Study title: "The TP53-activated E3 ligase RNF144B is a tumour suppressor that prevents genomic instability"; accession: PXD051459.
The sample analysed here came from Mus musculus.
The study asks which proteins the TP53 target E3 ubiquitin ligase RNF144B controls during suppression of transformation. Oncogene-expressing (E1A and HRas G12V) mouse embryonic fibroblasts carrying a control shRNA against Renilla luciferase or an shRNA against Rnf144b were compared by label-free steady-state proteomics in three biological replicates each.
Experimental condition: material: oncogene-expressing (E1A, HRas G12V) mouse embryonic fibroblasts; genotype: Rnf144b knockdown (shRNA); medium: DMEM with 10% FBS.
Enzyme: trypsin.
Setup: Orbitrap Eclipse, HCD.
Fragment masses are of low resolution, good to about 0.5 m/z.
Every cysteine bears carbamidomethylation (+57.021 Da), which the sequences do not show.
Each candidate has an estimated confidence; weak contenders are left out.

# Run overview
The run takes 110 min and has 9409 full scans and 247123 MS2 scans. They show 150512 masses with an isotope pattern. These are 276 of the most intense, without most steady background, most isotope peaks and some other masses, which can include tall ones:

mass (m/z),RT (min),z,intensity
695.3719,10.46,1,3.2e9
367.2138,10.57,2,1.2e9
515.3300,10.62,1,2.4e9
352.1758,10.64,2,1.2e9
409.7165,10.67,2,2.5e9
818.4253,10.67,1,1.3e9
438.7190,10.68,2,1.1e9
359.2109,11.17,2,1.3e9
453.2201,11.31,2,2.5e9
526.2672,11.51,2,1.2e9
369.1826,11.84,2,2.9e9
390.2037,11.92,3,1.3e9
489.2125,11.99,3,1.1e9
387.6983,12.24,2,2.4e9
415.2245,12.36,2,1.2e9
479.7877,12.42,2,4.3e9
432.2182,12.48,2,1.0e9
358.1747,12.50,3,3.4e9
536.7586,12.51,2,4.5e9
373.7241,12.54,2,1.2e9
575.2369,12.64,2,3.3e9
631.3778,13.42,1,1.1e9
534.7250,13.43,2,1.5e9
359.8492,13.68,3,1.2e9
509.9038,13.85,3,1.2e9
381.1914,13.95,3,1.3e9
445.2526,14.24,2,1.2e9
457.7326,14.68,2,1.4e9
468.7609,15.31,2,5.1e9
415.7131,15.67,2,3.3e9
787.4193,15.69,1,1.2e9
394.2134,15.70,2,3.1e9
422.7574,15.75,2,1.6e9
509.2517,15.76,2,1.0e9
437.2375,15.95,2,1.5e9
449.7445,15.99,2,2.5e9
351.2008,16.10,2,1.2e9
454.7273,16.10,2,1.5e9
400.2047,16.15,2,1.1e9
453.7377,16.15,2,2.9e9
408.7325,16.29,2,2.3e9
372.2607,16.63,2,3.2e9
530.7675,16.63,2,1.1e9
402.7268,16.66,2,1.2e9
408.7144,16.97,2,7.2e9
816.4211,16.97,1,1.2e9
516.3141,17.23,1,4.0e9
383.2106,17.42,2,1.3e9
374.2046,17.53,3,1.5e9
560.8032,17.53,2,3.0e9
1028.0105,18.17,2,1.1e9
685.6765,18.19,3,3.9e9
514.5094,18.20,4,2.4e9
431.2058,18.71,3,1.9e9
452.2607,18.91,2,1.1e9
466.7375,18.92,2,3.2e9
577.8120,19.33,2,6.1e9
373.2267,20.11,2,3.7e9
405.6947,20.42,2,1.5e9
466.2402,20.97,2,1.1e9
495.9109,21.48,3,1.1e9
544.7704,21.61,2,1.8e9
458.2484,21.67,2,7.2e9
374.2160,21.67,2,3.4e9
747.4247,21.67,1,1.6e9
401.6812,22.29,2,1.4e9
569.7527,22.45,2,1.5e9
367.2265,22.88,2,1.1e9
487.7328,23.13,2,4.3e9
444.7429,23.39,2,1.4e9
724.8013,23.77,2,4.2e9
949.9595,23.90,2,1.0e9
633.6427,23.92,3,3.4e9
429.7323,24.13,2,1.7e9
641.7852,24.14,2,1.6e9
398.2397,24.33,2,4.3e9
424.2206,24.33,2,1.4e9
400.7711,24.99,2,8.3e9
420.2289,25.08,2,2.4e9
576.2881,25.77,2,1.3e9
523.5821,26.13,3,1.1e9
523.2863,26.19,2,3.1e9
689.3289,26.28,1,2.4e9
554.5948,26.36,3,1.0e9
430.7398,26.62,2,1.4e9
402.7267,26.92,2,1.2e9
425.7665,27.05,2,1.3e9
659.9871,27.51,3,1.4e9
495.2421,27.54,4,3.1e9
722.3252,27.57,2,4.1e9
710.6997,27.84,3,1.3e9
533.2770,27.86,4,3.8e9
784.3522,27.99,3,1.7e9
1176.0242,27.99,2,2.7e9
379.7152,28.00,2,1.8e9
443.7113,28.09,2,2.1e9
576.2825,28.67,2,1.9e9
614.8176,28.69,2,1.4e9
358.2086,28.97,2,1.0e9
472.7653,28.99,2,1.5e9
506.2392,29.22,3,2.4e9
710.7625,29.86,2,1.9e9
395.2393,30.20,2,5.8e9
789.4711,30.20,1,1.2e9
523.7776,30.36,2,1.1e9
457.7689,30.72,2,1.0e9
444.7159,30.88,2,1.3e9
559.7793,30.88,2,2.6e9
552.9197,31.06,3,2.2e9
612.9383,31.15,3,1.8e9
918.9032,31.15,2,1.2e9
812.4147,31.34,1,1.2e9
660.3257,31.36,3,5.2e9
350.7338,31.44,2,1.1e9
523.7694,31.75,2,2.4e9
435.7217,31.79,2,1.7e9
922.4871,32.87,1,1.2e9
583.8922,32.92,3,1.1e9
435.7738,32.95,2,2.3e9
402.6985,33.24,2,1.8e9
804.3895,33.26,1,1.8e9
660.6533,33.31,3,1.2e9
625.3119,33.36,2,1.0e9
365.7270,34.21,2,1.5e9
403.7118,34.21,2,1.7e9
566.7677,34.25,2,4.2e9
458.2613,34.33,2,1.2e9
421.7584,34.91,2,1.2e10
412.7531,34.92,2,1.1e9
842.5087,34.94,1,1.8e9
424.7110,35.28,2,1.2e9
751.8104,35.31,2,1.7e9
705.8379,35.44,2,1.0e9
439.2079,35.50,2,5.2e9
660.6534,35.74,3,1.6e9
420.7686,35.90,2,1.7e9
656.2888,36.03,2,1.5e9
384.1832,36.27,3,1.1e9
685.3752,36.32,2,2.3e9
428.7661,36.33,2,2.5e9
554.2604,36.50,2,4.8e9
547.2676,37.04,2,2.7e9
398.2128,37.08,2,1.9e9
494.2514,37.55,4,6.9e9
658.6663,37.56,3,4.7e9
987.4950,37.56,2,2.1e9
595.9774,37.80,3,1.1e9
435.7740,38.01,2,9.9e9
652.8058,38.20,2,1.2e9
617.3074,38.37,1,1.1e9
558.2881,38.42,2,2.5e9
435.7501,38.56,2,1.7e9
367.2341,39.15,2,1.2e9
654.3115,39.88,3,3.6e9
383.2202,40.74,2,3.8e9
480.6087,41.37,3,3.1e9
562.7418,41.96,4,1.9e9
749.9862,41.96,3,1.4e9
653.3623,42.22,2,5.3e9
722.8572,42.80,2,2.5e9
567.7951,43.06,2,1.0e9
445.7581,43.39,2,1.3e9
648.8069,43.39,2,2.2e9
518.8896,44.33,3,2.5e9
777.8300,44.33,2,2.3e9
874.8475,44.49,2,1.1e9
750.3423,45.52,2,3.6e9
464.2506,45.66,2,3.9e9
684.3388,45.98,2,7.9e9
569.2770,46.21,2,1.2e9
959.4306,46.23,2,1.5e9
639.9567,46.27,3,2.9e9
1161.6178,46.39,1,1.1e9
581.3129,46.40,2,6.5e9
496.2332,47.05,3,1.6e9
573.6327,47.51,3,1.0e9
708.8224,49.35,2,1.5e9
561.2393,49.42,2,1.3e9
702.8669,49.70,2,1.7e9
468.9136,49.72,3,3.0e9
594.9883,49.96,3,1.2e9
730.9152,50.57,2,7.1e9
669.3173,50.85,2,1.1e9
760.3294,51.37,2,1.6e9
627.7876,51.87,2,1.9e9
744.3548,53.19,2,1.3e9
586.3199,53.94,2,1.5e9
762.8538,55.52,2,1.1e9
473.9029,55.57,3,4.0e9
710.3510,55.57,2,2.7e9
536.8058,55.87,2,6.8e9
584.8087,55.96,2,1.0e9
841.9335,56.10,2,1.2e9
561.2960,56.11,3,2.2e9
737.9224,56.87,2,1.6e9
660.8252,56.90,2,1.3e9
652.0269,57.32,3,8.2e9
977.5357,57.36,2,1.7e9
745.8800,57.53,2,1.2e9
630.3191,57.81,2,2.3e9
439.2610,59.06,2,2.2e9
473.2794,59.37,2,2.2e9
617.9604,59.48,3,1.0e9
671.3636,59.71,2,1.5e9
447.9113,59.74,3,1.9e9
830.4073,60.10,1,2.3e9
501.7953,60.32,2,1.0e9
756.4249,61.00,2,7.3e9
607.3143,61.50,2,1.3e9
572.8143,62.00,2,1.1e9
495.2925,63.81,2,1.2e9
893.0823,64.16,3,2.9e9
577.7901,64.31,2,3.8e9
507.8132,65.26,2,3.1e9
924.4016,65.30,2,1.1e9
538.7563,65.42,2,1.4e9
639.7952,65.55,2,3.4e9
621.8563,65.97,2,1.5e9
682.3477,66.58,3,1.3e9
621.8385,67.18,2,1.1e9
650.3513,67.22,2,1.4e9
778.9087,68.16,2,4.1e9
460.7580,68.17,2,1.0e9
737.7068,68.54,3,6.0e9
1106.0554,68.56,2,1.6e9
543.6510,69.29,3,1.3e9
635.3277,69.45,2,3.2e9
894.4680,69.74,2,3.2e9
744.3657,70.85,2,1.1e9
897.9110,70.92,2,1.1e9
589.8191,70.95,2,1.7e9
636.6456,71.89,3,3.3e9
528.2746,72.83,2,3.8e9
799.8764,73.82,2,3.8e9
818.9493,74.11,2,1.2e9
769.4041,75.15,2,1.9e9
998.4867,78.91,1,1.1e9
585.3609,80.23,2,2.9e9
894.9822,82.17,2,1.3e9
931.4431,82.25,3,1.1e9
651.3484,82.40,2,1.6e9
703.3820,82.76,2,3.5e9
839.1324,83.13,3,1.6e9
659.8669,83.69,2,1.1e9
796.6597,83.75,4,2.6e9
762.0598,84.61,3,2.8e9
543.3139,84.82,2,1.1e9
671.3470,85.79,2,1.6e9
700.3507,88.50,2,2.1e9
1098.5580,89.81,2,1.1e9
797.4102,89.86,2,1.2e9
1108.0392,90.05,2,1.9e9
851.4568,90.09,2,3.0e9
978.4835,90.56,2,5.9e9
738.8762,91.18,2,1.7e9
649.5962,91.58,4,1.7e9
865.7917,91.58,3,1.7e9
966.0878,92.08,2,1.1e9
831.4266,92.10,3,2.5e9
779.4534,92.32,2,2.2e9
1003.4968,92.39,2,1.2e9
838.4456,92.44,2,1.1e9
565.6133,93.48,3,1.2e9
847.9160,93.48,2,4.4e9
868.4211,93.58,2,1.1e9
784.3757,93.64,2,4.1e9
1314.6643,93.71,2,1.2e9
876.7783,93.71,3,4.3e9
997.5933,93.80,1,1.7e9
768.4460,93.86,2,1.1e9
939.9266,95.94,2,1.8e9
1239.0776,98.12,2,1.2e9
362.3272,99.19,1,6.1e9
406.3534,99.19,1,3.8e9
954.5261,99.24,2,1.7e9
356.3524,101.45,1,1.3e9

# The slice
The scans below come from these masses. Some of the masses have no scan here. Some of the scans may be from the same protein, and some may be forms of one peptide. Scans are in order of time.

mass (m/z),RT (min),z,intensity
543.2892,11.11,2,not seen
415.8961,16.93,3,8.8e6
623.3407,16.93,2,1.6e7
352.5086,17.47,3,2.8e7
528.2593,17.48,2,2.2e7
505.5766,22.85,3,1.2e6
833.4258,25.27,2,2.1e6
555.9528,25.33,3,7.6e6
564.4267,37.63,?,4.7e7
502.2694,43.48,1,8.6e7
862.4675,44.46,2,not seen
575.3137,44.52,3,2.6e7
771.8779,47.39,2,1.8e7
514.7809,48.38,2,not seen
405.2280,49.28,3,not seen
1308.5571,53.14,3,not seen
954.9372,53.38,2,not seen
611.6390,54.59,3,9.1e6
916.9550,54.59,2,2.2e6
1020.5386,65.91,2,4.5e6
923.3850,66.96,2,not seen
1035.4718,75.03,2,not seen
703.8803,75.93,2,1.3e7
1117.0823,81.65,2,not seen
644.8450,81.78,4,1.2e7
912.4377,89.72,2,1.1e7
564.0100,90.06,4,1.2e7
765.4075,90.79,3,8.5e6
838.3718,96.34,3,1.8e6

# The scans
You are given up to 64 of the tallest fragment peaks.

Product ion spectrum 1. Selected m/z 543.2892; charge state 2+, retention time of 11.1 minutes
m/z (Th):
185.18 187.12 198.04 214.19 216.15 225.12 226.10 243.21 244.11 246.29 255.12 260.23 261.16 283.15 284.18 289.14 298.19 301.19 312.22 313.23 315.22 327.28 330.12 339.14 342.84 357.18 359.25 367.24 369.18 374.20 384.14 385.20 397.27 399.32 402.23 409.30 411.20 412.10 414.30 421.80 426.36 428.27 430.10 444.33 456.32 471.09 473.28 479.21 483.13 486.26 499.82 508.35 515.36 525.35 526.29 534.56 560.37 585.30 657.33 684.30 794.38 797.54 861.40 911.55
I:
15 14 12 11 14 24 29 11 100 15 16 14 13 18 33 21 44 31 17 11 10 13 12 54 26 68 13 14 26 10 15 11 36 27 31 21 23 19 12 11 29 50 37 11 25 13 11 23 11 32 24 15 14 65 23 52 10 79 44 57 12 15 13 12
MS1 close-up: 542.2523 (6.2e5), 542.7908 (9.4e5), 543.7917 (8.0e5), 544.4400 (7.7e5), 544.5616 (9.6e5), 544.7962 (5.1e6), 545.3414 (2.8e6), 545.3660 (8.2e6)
Peptide call: SSNLVVSHSR
Probability: 0.99
Source protein: GATOR2 complex protein WDR59 (Wdr59, Q8C0M0)
Assignments:
* 289.14 = b3
* 342.84 = y6 2+
* 374.20 = a4
* 384.14 = b4-H2O
* 399.32 = y3 or y7 2+
* 402.23 = b4
* 456.32 = y8 2+ or b9 2+
* 486.26 = y4
* 499.82 = y9 2+
* 534.56 = prec-H2O 2+
* 585.30 = y5
* 684.30 = y6
* 797.54 = y7
* 911.55 = y8

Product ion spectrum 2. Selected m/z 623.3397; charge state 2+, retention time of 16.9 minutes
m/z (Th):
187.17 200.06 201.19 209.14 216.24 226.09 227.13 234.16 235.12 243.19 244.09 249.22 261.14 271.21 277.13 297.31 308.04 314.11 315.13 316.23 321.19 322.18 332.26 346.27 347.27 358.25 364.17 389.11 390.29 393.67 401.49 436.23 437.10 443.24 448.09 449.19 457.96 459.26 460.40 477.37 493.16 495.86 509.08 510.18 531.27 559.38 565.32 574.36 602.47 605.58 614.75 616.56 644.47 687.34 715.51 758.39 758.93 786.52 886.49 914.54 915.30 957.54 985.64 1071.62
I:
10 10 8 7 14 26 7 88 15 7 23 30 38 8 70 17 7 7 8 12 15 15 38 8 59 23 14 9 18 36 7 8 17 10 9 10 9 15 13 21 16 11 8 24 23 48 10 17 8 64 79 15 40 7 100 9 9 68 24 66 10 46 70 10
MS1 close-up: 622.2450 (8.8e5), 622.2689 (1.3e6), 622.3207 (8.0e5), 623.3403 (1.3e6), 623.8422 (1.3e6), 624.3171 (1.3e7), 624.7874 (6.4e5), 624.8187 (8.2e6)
Peptide call: RCTLLAAQANK
Probability: 0.99
Source protein: Rabankyrin-5 (Ankfy1, Q810B6)
Assignments:
* 243.19 = y2-H2O
* 261.14 = y2
* 315.13 = y3-NH3
* 332.26 = y3
* 358.25 = y7 2+ or b6 2+
* 390.29 = a3
* 457.96 = b8 2+
* 531.27 = b4 or y5
* 602.47 = y6
* 614.75 = prec-H2O 2+
* 644.47 = b5
* 715.51 = y7
* 786.52 = b7
* 914.54 = b8
* 985.64 = b9
* 1071.62 = y10-H2O or a10

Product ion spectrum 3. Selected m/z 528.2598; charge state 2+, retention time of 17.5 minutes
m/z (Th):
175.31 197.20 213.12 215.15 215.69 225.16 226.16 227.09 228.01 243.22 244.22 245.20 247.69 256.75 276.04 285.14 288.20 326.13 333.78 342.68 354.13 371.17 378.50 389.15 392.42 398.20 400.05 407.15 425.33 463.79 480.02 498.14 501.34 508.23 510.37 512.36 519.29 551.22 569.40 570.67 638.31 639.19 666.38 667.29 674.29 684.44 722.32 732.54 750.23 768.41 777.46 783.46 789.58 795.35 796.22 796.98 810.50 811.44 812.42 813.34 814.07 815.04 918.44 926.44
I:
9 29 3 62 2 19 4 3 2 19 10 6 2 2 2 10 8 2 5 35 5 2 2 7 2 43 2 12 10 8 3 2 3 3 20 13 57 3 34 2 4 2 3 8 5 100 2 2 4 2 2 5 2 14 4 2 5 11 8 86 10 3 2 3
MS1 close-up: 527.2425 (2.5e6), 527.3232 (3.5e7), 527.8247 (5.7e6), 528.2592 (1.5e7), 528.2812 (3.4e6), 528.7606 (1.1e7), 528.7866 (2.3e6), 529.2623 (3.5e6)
Peptide call: ELEN[Deamidated]GSHIR
Probability: 0.99
Source protein: DNA replication licensing factor MCM3 (Mcm3, P25206)
Assignments:
* 175.31 = y1
* 215.15 = a2
* 225.16 = b2-H2O
* 243.22 = b2
* 256.75 = y4 2+
* 285.14 = y5 2+
* 288.20 = y2
* 342.68 = y6 2+
* 425.33 = y3
* 463.79 = y8 2+
* 512.36 = y4
* 519.29 = prec-H2O 2+
* 569.40 = y5
* 666.38 = y6-H2O
* 667.29 = y6-NH3
* 684.44 = y6
* 768.41 = b7
* 795.35 = y7-H2O
* 796.22 = y7-H2O 13C
* 813.34 = y7
* 926.44 = y8

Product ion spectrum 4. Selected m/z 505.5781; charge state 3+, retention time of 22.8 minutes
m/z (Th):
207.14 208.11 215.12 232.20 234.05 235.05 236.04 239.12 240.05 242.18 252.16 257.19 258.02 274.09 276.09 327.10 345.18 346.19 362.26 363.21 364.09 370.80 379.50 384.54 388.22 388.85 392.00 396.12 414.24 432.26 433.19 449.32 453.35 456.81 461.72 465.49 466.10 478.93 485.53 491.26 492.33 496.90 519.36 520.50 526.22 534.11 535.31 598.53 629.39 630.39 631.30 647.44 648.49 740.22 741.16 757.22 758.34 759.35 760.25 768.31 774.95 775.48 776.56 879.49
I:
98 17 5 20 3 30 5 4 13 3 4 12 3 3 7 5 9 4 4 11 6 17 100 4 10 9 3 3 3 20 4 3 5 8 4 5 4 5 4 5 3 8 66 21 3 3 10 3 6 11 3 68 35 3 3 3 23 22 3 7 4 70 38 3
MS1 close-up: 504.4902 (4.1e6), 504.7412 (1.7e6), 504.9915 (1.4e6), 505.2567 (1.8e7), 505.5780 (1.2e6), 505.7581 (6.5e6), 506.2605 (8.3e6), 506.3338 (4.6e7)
Peptide call: DGSGEVGTTLQGHTR
Probability: 0.45
Source protein: GATOR2 complex protein WDR59 (Wdr59, Q8C0M0), if the peptide is right
Assignments:
* 207.14 = y3 2+
* 232.20 = a3
* 276.09 = y2
* 535.31 = y10 2+

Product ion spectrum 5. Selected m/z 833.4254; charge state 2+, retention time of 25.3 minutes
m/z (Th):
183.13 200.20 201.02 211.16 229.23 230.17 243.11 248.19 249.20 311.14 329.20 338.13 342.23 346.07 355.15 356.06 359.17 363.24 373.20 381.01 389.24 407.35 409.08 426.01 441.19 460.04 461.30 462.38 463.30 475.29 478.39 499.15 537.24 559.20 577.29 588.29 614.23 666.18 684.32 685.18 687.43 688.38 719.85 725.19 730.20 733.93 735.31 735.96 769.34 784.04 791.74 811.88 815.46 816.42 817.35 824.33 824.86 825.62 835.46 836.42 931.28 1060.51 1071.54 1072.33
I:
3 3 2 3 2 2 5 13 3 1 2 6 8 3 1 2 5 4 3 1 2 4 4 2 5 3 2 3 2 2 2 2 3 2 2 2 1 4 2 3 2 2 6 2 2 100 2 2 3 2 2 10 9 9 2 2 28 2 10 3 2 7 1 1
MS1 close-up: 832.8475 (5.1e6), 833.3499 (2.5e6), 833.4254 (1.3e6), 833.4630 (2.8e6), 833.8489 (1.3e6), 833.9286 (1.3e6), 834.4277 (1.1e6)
Peptide call: KAPPLVENEEAEPSR
Probability: 0.99
Source protein: PDZ domain-containing protein GIPC1 (Gipc1, Q9Z0G0)
Assignments:
* 183.13 = b2-NH3
* 200.20 = b2
* 342.23 = y3-NH3
* 359.17 = y3
* 733.93 = y13 2+
* 735.31 = b7
* 1060.51 = y9

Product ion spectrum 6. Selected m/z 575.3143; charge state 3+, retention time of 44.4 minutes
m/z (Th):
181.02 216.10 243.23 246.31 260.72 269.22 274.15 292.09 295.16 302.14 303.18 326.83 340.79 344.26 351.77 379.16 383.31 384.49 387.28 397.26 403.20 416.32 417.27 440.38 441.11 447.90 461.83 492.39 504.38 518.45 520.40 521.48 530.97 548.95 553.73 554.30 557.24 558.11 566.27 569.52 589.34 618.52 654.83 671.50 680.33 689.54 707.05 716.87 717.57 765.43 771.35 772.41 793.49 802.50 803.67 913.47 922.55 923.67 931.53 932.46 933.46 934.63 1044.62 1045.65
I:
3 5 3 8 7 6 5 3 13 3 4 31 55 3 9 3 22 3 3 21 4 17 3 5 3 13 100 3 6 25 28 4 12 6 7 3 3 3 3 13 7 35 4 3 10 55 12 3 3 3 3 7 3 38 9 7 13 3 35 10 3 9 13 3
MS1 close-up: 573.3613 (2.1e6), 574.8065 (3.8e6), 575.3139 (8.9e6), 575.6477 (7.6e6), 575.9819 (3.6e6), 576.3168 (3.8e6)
Peptide call: RILHCLELASDIQR
Probability: 0.99
Source protein: Biliverdin reductase A (Blvra, Q9CY64)
Assignments:
* 260.72 = b4 2+
* 303.18 = y2
* 340.79 = b5 2+
* 383.31 = b3
* 384.49 = b3 13C
* 397.26 = b6 2+
* 416.32 = y3
* 417.27 = y3 13C
* 447.90 = y11 3+
* 461.83 = b7 2+
* 492.39 = a4
* 518.45 = b8 2+
* 520.40 = b4
* 521.48 = b4 13C
* 569.52 = prec-H2O 3+
* 618.52 = y5
* 654.83 = b11 2+
* 680.33 = b5
* 689.54 = y6
* 793.49 = b6
* 802.50 = y7
* 803.67 = y7 13C
* 922.55 = b7
* 923.67 = b7 13C
* 931.53 = y8
* 932.46 = y8 13C
* 1044.62 = y9
* 1045.65 = y9 13C

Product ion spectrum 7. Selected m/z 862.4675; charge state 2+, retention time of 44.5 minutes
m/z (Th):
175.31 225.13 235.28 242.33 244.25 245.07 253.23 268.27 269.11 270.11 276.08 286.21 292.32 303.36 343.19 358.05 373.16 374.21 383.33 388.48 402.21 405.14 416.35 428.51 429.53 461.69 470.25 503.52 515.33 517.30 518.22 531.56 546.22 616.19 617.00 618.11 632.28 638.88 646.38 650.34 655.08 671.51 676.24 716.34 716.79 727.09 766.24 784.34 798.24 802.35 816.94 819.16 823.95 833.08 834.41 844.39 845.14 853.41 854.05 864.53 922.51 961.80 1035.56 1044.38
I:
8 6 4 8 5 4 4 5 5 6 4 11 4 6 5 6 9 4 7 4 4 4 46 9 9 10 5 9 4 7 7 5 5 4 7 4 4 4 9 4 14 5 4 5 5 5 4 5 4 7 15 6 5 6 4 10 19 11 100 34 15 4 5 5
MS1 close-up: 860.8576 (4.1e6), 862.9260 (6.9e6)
Same neutral mass as scan 6, at another charge and at about the same time. The peaks in common include that scan's b3, b7, b7 2+, b11 2+, y2, y3 and y7.
Peptide call: RILHCLELASDIQR
Probability: 0.99
Source protein: Biliverdin reductase A (Blvra, Q9CY64)
Assignments:
* 175.31 = y1
* 242.33 = a2
* 253.23 = b2-NH3
* 270.11 = b2
* 286.21 = y2-NH3
* 303.36 = y2
* 383.33 = b3
* 416.35 = y3
* 461.69 = b7 2+
* 503.52 = b4-NH3
* 655.08 = b11 2+
* 802.35 = y7
* 853.41 = prec-H2O 2+
* 922.51 = b7
* 1035.56 = b8

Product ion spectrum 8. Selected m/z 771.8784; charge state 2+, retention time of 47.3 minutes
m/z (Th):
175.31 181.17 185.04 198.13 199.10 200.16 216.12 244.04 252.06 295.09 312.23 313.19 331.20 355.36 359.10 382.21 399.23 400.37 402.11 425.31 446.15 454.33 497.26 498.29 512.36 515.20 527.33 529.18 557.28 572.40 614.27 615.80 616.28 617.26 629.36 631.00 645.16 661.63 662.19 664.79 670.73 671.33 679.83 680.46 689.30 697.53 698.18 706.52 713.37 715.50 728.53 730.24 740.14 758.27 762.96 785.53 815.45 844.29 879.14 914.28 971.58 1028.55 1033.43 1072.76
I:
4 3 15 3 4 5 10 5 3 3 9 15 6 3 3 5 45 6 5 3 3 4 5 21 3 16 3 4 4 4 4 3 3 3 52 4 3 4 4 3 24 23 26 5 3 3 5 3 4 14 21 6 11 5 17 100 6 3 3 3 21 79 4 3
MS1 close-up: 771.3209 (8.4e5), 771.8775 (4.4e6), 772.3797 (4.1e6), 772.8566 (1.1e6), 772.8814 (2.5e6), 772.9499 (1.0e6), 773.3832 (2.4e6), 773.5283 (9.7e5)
Peptide call: SSEPLDVGSRNPER
Probability: 0.85
Source protein: Synaptojanin-2 (Synj2, Q9D2G5)
Assignments:
* 399.23 = y7-H2O 2+
* 498.29 = y4-NH3
* 515.20 = y4
* 629.36 = b6
* 671.33 = y5
* 728.53 = b7 or y13 2+
* 762.96 = prec-H2O 2+
* 785.53 = b8
* 815.45 = y7
* 1028.55 = b10

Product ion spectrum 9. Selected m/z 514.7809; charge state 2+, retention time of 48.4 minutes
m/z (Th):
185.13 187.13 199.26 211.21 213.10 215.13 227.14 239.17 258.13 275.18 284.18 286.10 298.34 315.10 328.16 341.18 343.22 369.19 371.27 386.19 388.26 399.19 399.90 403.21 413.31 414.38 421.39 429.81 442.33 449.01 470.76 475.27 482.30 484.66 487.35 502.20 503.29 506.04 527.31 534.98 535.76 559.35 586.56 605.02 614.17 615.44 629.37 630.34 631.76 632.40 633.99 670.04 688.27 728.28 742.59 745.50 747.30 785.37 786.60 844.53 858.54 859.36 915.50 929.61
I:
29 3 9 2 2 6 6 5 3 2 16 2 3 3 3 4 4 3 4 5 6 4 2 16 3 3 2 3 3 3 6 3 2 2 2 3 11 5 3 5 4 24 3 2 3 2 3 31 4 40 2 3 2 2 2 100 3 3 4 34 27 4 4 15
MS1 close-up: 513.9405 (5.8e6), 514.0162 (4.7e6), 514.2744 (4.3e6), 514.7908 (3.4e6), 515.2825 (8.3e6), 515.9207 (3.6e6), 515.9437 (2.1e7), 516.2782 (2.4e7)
Peptide call: ALVDAGVPMR
Probability: 0.99
Source protein: Exosome complex component RRP46 (Exosc5, Q9CRA8)
Assignments:
* 185.13 = b2
* 284.18 = b3
* 371.27 = a4
* 386.19 = y3-NH3
* 399.19 = b4
* 403.21 = y3
* 502.20 = y4
* 527.31 = b6
* 559.35 = y5
* 630.34 = y6
* 745.50 = y7
* 844.53 = y8

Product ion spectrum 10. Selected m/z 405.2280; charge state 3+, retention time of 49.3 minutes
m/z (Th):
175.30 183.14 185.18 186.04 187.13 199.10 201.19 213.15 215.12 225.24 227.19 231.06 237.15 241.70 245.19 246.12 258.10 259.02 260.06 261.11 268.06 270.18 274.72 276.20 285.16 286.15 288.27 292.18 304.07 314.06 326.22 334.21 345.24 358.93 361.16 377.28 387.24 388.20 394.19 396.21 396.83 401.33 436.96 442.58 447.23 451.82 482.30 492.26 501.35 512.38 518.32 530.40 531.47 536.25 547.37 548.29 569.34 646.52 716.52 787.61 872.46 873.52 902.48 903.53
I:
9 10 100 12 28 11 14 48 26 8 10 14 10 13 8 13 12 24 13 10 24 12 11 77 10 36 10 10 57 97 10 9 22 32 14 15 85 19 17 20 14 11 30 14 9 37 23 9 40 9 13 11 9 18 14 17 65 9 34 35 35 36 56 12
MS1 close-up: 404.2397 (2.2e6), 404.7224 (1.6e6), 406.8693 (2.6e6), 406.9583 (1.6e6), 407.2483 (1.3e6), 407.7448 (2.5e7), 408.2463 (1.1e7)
Peptide call: VLVDAFSHVAR
Probability: 0.99
Source protein: Regulation of nuclear pre-mRNA domain-containing protein 1B (Rprd1b, Q9CSU0)
Assignments:
* 185.18 = a2
* 213.15 = b2
* 246.12 = y2
* 285.16 = y5 2+
* 345.24 = y3
* 358.93 = y6 2+
* 394.19 = y7 2+
* 451.82 = y8 2+
* 482.30 = y4
* 501.35 = y9 2+
* 569.34 = y5
* 716.52 = y6
* 902.48 = y8
* 903.53 = y8 13C

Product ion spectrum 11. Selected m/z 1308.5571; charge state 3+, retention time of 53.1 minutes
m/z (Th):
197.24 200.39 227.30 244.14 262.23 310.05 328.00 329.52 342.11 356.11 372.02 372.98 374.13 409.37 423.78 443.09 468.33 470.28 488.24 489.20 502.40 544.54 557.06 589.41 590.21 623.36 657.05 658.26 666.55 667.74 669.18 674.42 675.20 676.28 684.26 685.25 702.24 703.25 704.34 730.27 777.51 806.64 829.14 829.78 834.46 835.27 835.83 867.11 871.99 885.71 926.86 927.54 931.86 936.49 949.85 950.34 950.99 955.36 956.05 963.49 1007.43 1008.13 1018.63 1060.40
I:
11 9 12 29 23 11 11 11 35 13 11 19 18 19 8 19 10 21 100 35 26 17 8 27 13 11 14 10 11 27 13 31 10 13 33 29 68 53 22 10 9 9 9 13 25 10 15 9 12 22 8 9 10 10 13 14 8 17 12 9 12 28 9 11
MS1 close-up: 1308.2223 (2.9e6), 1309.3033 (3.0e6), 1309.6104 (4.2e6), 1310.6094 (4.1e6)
Peptide call: KDEESIPMETEETHLEDTAESQQN[Deamidated]GEEGTSTPEDK picked at isotope +2
Probability: 0.75
Next best: KDEESIPMETEETHLEDTAESQ[Deamidated]QNGEEGTSTPEDK picked at isotope +2 (0.05)
Source protein: SWI/SNF-related matrix-associated actin-dependent regulator of chromatin subfamily E member 1 (Smarce1, O54941), if the peptide is right
Assignments for the first candidate:
* 244.14 = b2 or y2-H2O
* 262.23 = y2
* 470.28 = y4-H2O
* 488.24 = y4
* 489.20 = y4 13C
* 502.40 = b4
* 589.41 = y5 or b5
* 674.42 = a6
* 676.28 = y6
* 684.26 = b6-H2O
* 702.24 = b6
* 777.51 = y7
* 829.14 = b14 2+
* 834.46 = y8
* 835.27 = y8 13C
* 885.71 = b15 2+
* 955.36 = y18 2+ or y26 3+
* 963.49 = y9
* 1007.43 = b17 2+

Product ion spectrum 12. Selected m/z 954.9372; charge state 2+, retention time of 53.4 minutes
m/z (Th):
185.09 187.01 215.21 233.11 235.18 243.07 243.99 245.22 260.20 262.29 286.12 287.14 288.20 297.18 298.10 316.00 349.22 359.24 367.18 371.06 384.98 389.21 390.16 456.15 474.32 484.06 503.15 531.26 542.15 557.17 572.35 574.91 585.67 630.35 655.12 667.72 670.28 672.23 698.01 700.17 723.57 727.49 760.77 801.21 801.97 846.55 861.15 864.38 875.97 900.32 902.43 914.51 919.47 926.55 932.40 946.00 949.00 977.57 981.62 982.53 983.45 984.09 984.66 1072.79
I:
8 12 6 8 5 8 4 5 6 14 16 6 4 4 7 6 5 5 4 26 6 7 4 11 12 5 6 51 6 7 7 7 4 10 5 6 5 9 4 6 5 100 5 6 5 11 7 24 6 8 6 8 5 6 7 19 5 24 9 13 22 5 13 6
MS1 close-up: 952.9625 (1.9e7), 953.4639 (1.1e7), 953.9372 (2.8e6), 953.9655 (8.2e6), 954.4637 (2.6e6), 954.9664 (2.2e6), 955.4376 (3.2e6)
Peptide call: EMQADDELLHPVGPDDK
Probability: 0.99
Source protein: Serine/threonine-protein kinase RIO2 (Riok2, Q9CQS5)
Assignments:
* 233.11 = a2
* 243.07 = b2-H2O
* 245.22 = y2-NH3
* 262.29 = y2
* 359.24 = y3-H2O
* 371.06 = b3-H2O
* 389.21 = b3
* 474.32 = y4
* 531.26 = y5
* 557.17 = b5-H2O
* 630.35 = y6
* 672.23 = b6-H2O
* 727.49 = y7
* 846.55 = y8-H2O
* 864.38 = y8
* 932.40 = b8
* 946.00 = prec-H2O 2+
* 977.57 = y9

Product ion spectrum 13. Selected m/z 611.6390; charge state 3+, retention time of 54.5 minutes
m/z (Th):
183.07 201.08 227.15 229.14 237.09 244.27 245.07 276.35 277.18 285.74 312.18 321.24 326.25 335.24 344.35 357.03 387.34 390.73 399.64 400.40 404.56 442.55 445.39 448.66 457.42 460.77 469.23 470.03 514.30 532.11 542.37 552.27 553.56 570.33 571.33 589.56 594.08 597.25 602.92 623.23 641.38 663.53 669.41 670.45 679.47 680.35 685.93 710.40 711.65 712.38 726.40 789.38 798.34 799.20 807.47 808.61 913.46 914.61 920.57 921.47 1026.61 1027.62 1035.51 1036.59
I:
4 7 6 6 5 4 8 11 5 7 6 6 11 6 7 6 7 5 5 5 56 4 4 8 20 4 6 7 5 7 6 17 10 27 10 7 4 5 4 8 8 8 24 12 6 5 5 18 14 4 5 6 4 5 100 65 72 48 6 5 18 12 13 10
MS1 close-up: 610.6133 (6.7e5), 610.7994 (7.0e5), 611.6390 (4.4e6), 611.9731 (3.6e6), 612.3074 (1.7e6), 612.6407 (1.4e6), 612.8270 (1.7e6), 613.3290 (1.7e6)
Peptide call: SRGPATVEDLPSAFEEK
Probability: 0.99
Source protein: PDZ domain-containing protein GIPC1 (Gipc1, Q9Z0G0)
Assignments:
* 227.15 = b2-NH3
* 244.27 = b2
* 285.74 = b6 2+
* 312.18 = y5 2+
* 326.25 = b7-H2O 2+
* 335.24 = b7 2+
* 457.42 = b9 2+
* 460.77 = y8 2+
* 469.23 = b5
* 542.37 = a6
* 552.27 = y4
* 553.56 = b11-H2O 2+
* 570.33 = b6
* 571.33 = b6 13C
* 623.23 = y5
* 641.38 = b13 2+ or a7
* 669.41 = b7
* 670.45 = b7 13C
* 710.40 = y6
* 789.38 = y7-H2O
* 807.47 = y7
* 808.61 = y7 13C
* 913.46 = b9
* 914.61 = b9 13C
* 920.57 = y8
* 1026.61 = b10
* 1027.62 = b10 13C
* 1035.51 = y9
* 1036.59 = y9 13C

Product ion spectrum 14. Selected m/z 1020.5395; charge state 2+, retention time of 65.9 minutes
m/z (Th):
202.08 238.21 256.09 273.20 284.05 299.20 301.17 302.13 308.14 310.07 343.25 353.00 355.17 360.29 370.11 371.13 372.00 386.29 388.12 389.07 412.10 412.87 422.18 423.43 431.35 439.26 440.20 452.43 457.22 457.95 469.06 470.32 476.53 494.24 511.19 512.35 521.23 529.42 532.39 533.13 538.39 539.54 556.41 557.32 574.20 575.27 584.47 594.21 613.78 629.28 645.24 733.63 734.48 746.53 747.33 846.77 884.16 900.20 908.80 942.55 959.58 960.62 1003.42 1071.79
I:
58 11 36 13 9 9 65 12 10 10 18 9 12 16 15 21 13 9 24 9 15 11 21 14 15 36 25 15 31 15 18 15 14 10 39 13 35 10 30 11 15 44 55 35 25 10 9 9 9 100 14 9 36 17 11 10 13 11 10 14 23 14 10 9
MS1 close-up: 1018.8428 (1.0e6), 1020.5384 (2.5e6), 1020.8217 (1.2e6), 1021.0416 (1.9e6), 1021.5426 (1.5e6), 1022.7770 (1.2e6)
Peptide call: SNVSSVPLPAENVTITAGQR
Probability: 0.99
Source protein: Ubiquitin-associated protein 2-like (Ubap2l, Q80X50)
Assignments:
* 202.08 = b2
* 273.20 = a3
* 284.05 = b3-NH3
* 301.17 = b3
* 343.25 = y3-NH3
* 360.29 = y3
* 370.11 = b4-H2O
* 371.13 = b4-NH3
* 388.12 = b4
* 389.07 = b4 13C
* 431.35 = y4
* 457.22 = b5-H2O
* 532.39 = y5
* 556.41 = b6-H2O
* 574.20 = b6
* 575.27 = b6 13C
* 629.28 = y12 2+
* 645.24 = y6
* 746.53 = y7
* 942.55 = y9-NH3
* 959.58 = y9
* 960.62 = y9 13C

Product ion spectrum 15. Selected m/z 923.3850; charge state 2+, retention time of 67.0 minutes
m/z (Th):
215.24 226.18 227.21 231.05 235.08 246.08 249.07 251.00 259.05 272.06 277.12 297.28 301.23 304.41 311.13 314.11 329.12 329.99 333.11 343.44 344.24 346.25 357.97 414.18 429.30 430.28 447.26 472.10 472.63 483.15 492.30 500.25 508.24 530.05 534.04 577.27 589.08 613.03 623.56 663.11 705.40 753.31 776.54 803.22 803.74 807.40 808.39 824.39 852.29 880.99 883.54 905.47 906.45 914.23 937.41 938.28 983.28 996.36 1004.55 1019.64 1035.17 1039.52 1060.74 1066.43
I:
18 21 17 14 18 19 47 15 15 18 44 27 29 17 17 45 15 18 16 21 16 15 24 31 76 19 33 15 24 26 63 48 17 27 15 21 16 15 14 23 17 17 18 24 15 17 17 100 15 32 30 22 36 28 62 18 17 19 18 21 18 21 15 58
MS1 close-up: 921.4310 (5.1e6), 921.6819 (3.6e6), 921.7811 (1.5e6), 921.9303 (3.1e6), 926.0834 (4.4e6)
Peptide call: EFVDGMTELGCDSTER
Probability: 0.90
Source protein: DCN1-like protein 2 (Dcun1d2, Q8BZJ7)
Assignments:
* 249.07 = a2
* 259.05 = b2-H2O
* 277.12 = b2
* 492.30 = y4
* 824.39 = y7
* 937.41 = y8
* 938.28 = y8 13C
* 1066.43 = y9

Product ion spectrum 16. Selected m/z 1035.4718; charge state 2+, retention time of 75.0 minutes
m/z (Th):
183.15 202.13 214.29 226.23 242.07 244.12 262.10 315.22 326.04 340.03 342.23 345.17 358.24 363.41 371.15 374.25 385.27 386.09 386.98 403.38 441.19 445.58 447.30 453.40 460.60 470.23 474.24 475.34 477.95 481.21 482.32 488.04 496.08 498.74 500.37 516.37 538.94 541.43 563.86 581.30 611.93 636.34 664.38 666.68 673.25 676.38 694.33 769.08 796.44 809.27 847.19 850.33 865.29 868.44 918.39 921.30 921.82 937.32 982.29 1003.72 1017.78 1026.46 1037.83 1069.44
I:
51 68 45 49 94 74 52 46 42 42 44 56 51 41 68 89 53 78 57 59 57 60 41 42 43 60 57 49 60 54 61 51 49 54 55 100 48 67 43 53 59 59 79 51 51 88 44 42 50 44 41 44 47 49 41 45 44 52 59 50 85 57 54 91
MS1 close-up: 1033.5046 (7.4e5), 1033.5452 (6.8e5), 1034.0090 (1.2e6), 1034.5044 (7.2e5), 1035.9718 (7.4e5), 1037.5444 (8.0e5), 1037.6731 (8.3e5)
Peptide call: SNSNIQPIFSWCGSTESR
Probability: 0.90
Source protein: Protein O-glucosyltransferase 2 (Poglut2, Q9JHP7)
Assignments:
* 202.13 = b2
* 262.10 = y2
* 403.38 = b4
* 516.37 = b5
* 636.34 = y6
* 796.44 = y7
* 982.29 = y8
* 1026.46 = prec-H2O 2+
* 1069.44 = y9

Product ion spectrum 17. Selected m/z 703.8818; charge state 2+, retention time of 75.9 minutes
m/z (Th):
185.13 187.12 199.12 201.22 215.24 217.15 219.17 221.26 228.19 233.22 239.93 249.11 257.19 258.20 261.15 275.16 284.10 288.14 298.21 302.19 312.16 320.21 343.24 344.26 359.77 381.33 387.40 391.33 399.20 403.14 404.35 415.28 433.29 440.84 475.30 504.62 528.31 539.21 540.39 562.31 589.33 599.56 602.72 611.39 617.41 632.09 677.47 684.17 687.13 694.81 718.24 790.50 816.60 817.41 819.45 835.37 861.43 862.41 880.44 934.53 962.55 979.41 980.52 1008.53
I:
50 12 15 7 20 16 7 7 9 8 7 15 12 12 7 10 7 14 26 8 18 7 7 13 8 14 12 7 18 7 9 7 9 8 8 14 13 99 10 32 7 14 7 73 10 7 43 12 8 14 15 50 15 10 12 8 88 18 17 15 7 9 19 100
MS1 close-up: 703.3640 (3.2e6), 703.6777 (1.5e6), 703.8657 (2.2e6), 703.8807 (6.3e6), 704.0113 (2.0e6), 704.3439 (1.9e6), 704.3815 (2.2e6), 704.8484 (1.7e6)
Peptide call: AILTFALDSAEQK
Probability: 0.99
Source protein: Exosome complex component RRP46 (Exosc5, Q9CRA8)
Assignments:
* 185.13 = b2
* 257.19 = y2-H2O
* 275.16 = y2
* 298.21 = b3
* 381.33 = b4-H2O
* 399.20 = b4
* 404.35 = y3
* 475.30 = y4
* 528.31 = b5-H2O
* 562.31 = y5
* 589.33 = a6
* 617.41 = b6
* 677.47 = y6
* 694.81 = prec-H2O 2+
* 790.50 = y7
* 861.43 = y8
* 862.41 = y8 13C
* 1008.53 = y9

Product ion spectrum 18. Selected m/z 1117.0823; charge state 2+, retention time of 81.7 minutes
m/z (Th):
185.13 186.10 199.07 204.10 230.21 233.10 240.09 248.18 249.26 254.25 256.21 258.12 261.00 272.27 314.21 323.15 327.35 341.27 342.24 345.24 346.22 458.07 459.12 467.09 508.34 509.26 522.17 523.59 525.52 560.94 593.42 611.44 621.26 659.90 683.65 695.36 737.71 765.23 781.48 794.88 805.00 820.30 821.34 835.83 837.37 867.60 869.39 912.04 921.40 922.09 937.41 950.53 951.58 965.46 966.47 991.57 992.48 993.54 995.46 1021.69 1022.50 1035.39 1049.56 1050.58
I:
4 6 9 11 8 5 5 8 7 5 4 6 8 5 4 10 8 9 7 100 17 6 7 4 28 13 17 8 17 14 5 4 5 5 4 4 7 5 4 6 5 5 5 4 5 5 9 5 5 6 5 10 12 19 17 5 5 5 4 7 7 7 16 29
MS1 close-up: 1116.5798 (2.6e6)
Peptide call: RYSDLTTLVAFPSSSVYPTK picked at isotope +1
Probability: 0.99
Source protein: DNA replication licensing factor MCM3 (Mcm3, P25206)
Assignments:
* 230.21 = y2-H2O
* 248.18 = y2
* 345.24 = y3
* 508.34 = y4
* 509.26 = y4 13C
* 522.17 = b4
* 560.94 = b10 2+
* 781.48 = y7
* 837.37 = b7
* 950.53 = b8
* 965.46 = y9
* 1049.56 = b9

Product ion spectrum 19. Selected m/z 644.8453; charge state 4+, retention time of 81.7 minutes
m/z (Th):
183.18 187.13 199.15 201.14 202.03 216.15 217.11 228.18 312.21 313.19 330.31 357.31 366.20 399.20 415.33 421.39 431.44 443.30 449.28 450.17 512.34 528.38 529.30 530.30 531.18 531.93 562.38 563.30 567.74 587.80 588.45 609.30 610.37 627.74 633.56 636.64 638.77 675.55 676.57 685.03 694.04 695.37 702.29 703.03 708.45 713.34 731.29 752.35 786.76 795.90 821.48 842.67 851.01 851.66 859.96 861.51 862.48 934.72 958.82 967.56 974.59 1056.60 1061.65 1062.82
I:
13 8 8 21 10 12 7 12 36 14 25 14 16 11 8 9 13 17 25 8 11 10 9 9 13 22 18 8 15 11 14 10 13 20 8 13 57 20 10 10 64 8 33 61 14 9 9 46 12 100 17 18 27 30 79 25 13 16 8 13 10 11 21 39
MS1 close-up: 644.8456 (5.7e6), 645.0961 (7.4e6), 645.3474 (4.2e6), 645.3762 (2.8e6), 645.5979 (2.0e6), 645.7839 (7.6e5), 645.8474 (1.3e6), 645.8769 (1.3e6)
Peptide call: LSELSNSQQSVQTLSLWLIHHR
Probability: 0.99
Source protein: Regulation of nuclear pre-mRNA domain-containing protein 1B (Rprd1b, Q9CSU0) (or a close relative)
Assignments:
* 183.18 = b2-H2O
* 201.14 = b2
* 312.21 = y2
* 330.31 = b3
* 415.33 = a4
* 431.44 = y6 2+
* 443.30 = b4
* 449.28 = y3
* 450.17 = y3 13C
* 512.34 = b5-H2O
* 562.38 = y4
* 563.30 = y4 13C
* 675.55 = y5
* 676.57 = y5 13C
* 702.29 = b13 2+ or y11 2+
* 713.34 = b7-H2O
* 752.35 = y12 2+
* 795.90 = y13 2+
* 859.96 = y14 2+
* 861.51 = y6
* 862.48 = y6 13C
* 958.82 = y16-NH3 2+
* 974.59 = y7
* 1061.65 = y8

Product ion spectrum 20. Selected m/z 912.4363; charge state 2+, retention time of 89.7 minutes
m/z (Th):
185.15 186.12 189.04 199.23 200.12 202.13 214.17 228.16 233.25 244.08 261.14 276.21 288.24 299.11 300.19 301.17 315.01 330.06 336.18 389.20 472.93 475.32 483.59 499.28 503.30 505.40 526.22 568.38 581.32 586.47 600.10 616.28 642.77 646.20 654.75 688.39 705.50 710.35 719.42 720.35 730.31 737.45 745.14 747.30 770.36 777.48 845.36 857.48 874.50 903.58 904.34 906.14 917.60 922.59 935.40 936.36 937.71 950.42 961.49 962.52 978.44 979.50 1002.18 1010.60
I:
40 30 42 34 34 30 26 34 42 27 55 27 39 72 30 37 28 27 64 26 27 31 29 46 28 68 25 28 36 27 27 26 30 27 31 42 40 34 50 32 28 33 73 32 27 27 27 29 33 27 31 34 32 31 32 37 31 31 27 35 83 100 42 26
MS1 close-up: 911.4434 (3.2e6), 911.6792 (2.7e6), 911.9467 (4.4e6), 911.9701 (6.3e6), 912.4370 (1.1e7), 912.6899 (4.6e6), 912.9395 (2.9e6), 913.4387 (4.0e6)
Peptide call: MGFPSNIVDSAAENMIK
Probability: 0.85
Source protein: Succinate--CoA ligase [ADP-forming] subunit beta, mitochondrial (Sucla2, Q9Z2I9)
Assignments:
* 189.04 = b2
* 336.18 = b3
* 505.40 = y4
* 616.28 = b6-H2O or y5-H2O
* 705.50 = y6
* 730.31 = b7-NH3
* 745.14 = y14 2+
* 747.30 = b7
* 845.36 = y8-H2O
* 903.58 = prec-H2O 2+
* 961.49 = b9
* 978.44 = y9

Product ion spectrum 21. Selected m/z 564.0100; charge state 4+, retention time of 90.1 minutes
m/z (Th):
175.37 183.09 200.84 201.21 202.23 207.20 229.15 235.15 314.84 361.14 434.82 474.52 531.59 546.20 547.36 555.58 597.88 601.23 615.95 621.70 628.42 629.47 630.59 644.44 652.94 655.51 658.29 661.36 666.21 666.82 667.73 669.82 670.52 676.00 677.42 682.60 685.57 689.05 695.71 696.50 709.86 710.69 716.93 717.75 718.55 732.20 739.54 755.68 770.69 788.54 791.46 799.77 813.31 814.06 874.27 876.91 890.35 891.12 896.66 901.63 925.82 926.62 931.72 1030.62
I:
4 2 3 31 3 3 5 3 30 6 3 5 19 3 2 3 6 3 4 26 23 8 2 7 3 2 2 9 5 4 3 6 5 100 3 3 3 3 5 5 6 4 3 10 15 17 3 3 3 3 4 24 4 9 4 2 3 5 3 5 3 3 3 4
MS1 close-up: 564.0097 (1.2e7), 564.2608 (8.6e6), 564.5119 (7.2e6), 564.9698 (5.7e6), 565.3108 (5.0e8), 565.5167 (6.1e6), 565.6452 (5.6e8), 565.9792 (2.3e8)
Peptide call: ATGNDIGSPSPSAFCDLTSPMK
Probability: 0.90
Source protein: Ubiquitin carboxyl-terminal hydrolase 36 (Usp36, B1AQJ2)
Assignments:
* 676.00 = y6
* 677.42 = y12 2+
* 732.20 = b15 2+
* 791.46 = y7
* 813.31 = b9

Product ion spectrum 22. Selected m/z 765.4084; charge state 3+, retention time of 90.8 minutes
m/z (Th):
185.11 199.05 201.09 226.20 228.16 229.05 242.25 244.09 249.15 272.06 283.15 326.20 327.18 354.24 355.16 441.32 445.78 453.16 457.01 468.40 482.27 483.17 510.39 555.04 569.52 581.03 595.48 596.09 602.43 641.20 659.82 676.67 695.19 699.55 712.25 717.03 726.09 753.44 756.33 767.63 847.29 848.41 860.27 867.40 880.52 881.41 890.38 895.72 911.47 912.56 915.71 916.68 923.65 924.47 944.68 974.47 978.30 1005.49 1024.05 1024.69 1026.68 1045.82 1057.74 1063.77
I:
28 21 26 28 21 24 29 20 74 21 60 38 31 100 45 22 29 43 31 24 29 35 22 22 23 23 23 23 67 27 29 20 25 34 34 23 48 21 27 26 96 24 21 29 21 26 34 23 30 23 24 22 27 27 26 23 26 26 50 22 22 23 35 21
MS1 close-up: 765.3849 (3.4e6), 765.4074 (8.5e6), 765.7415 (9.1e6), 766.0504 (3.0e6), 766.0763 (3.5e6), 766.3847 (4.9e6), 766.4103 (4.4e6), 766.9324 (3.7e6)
Peptide call: LKPEQLGDISVGNVLEPGAGAVM
Probability: 0.99
Source protein: 3-ketoacyl-CoA thiolase A, peroxisomal (Acaa1a, Q921H8)
Assignments:
* 242.25 = b2
* 249.15 = y2
* 441.32 = b8 2+
* 468.40 = b4
* 602.43 = y7
* 676.67 = b13 2+
* 717.03 = b14-H2O 2+
* 726.09 = b14 2+
* 847.29 = b16 2+
* 881.41 = b8
* 895.72 = b17 2+
* 924.47 = b18 2+
* 1024.05 = b21 2+
* 1057.74 = y11

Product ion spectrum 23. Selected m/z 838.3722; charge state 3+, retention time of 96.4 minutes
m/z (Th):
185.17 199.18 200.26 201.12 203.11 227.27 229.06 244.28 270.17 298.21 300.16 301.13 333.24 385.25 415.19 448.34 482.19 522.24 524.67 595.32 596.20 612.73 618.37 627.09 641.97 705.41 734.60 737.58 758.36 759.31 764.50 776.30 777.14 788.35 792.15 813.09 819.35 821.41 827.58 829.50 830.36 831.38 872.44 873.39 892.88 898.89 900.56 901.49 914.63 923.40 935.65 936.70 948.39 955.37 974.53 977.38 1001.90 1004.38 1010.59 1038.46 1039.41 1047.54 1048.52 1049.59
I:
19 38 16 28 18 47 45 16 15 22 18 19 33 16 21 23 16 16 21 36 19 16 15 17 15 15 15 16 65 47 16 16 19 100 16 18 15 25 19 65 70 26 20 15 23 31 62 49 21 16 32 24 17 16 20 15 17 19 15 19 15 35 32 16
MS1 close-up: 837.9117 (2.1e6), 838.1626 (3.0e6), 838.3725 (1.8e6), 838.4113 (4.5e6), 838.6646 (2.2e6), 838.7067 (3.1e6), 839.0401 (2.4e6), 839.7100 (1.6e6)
Peptide call: ILAPDMFTESDDMFAAYFDSAR
Probability: 0.99
Source protein: Serine/threonine-protein kinase PRP4 homolog (Prp4k, Q61136)
Assignments:
* 199.18 = a2
* 227.27 = b2
* 270.17 = a3
* 298.21 = b3
* 333.24 = y3
* 448.34 = y4
* 595.32 = y5
* 758.36 = y6
* 788.35 = b7
* 813.09 = y14 2+
* 829.50 = y7
* 900.56 = y8
* 1047.54 = y9

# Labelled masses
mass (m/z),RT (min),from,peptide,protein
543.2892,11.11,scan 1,SSNLVVSHSR,Wdr59
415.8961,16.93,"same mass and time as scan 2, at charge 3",RCTLLAAQANK,Ankfy1
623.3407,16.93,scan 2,RCTLLAAQANK,Ankfy1
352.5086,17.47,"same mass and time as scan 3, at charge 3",ELEN[Deamidated]GSHIR,Mcm3
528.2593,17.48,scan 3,ELEN[Deamidated]GSHIR,Mcm3
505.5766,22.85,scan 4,DGSGEVGTTLQGHTR (only a guess),"Wdr59, if the peptide is right"
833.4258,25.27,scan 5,KAPPLVENEEAEPSR,Gipc1
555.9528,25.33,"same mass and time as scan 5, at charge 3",KAPPLVENEEAEPSR,Gipc1
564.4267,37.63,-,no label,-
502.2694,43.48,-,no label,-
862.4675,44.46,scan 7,RILHCLELASDIQR,Blvra
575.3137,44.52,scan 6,RILHCLELASDIQR,Blvra
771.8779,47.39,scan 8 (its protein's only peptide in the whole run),SSEPLDVGSRNPER,Synj2 (rests on one peptide)
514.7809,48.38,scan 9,ALVDAGVPMR,Exosc5
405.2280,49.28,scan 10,VLVDAFSHVAR,Rprd1b
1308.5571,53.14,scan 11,KDEESIPMETEETHLEDTAESQQN[Deamidated]GEEGTSTPEDK picked at isotope +2 (uncertain),"Smarce1, if the peptide is right"
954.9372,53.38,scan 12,EMQADDELLHPVGPDDK,Riok2
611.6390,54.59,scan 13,SRGPATVEDLPSAFEEK,Gipc1
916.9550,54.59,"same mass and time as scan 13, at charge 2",SRGPATVEDLPSAFEEK,Gipc1
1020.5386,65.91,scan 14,SNVSSVPLPAENVTITAGQR,Ubap2l
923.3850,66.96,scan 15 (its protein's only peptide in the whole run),EFVDGMTELGCDSTER,Dcun1d2 (rests on one peptide)
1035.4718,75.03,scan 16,SNSNIQPIFSWCGSTESR,Poglut2
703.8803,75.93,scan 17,AILTFALDSAEQK,Exosc5
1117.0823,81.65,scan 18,RYSDLTTLVAFPSSSVYPTK picked at isotope +1,Mcm3
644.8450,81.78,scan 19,LSELSNSQQSVQTLSLWLIHHR,Rprd1b (or a close relative)
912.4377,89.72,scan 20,MGFPSNIVDSAAENMIK,Sucla2
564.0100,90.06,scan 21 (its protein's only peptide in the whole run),ATGNDIGSPSPSAFCDLTSPMK,Usp36 (rests on one peptide)
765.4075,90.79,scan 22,LKPEQLGDISVGNVLEPGAGAVM,Acaa1a
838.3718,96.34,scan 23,ILAPDMFTESDDMFAAYFDSAR,Prp4k

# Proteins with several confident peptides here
- Scans 3 and 18: 2 peptides of DNA replication licensing factor MCM3 (Mcm3, P25206). These scans cover residues 158-177 and 328-336 of its 812 residues.
- Scans 5 and 13: 2 peptides of PDZ domain-containing protein GIPC1 (Gipc1, Q9Z0G0). These scans cover residues 10-24 and 247-263 of its 333 residues.
- Scans 9 and 17: 2 peptides of Exosome complex component RRP46 (Exosc5, Q9CRA8). These scans cover residues 140-149 and 179-191 of its 235 residues.
- Scans 10 and 19: 2 peptides of Regulation of nuclear pre-mRNA domain-containing protein 1B (Rprd1b, Q9CSU0). These scans cover residues 13-34 and 84-94 of its 326 residues. 1 of the peptides could also come from a close relative.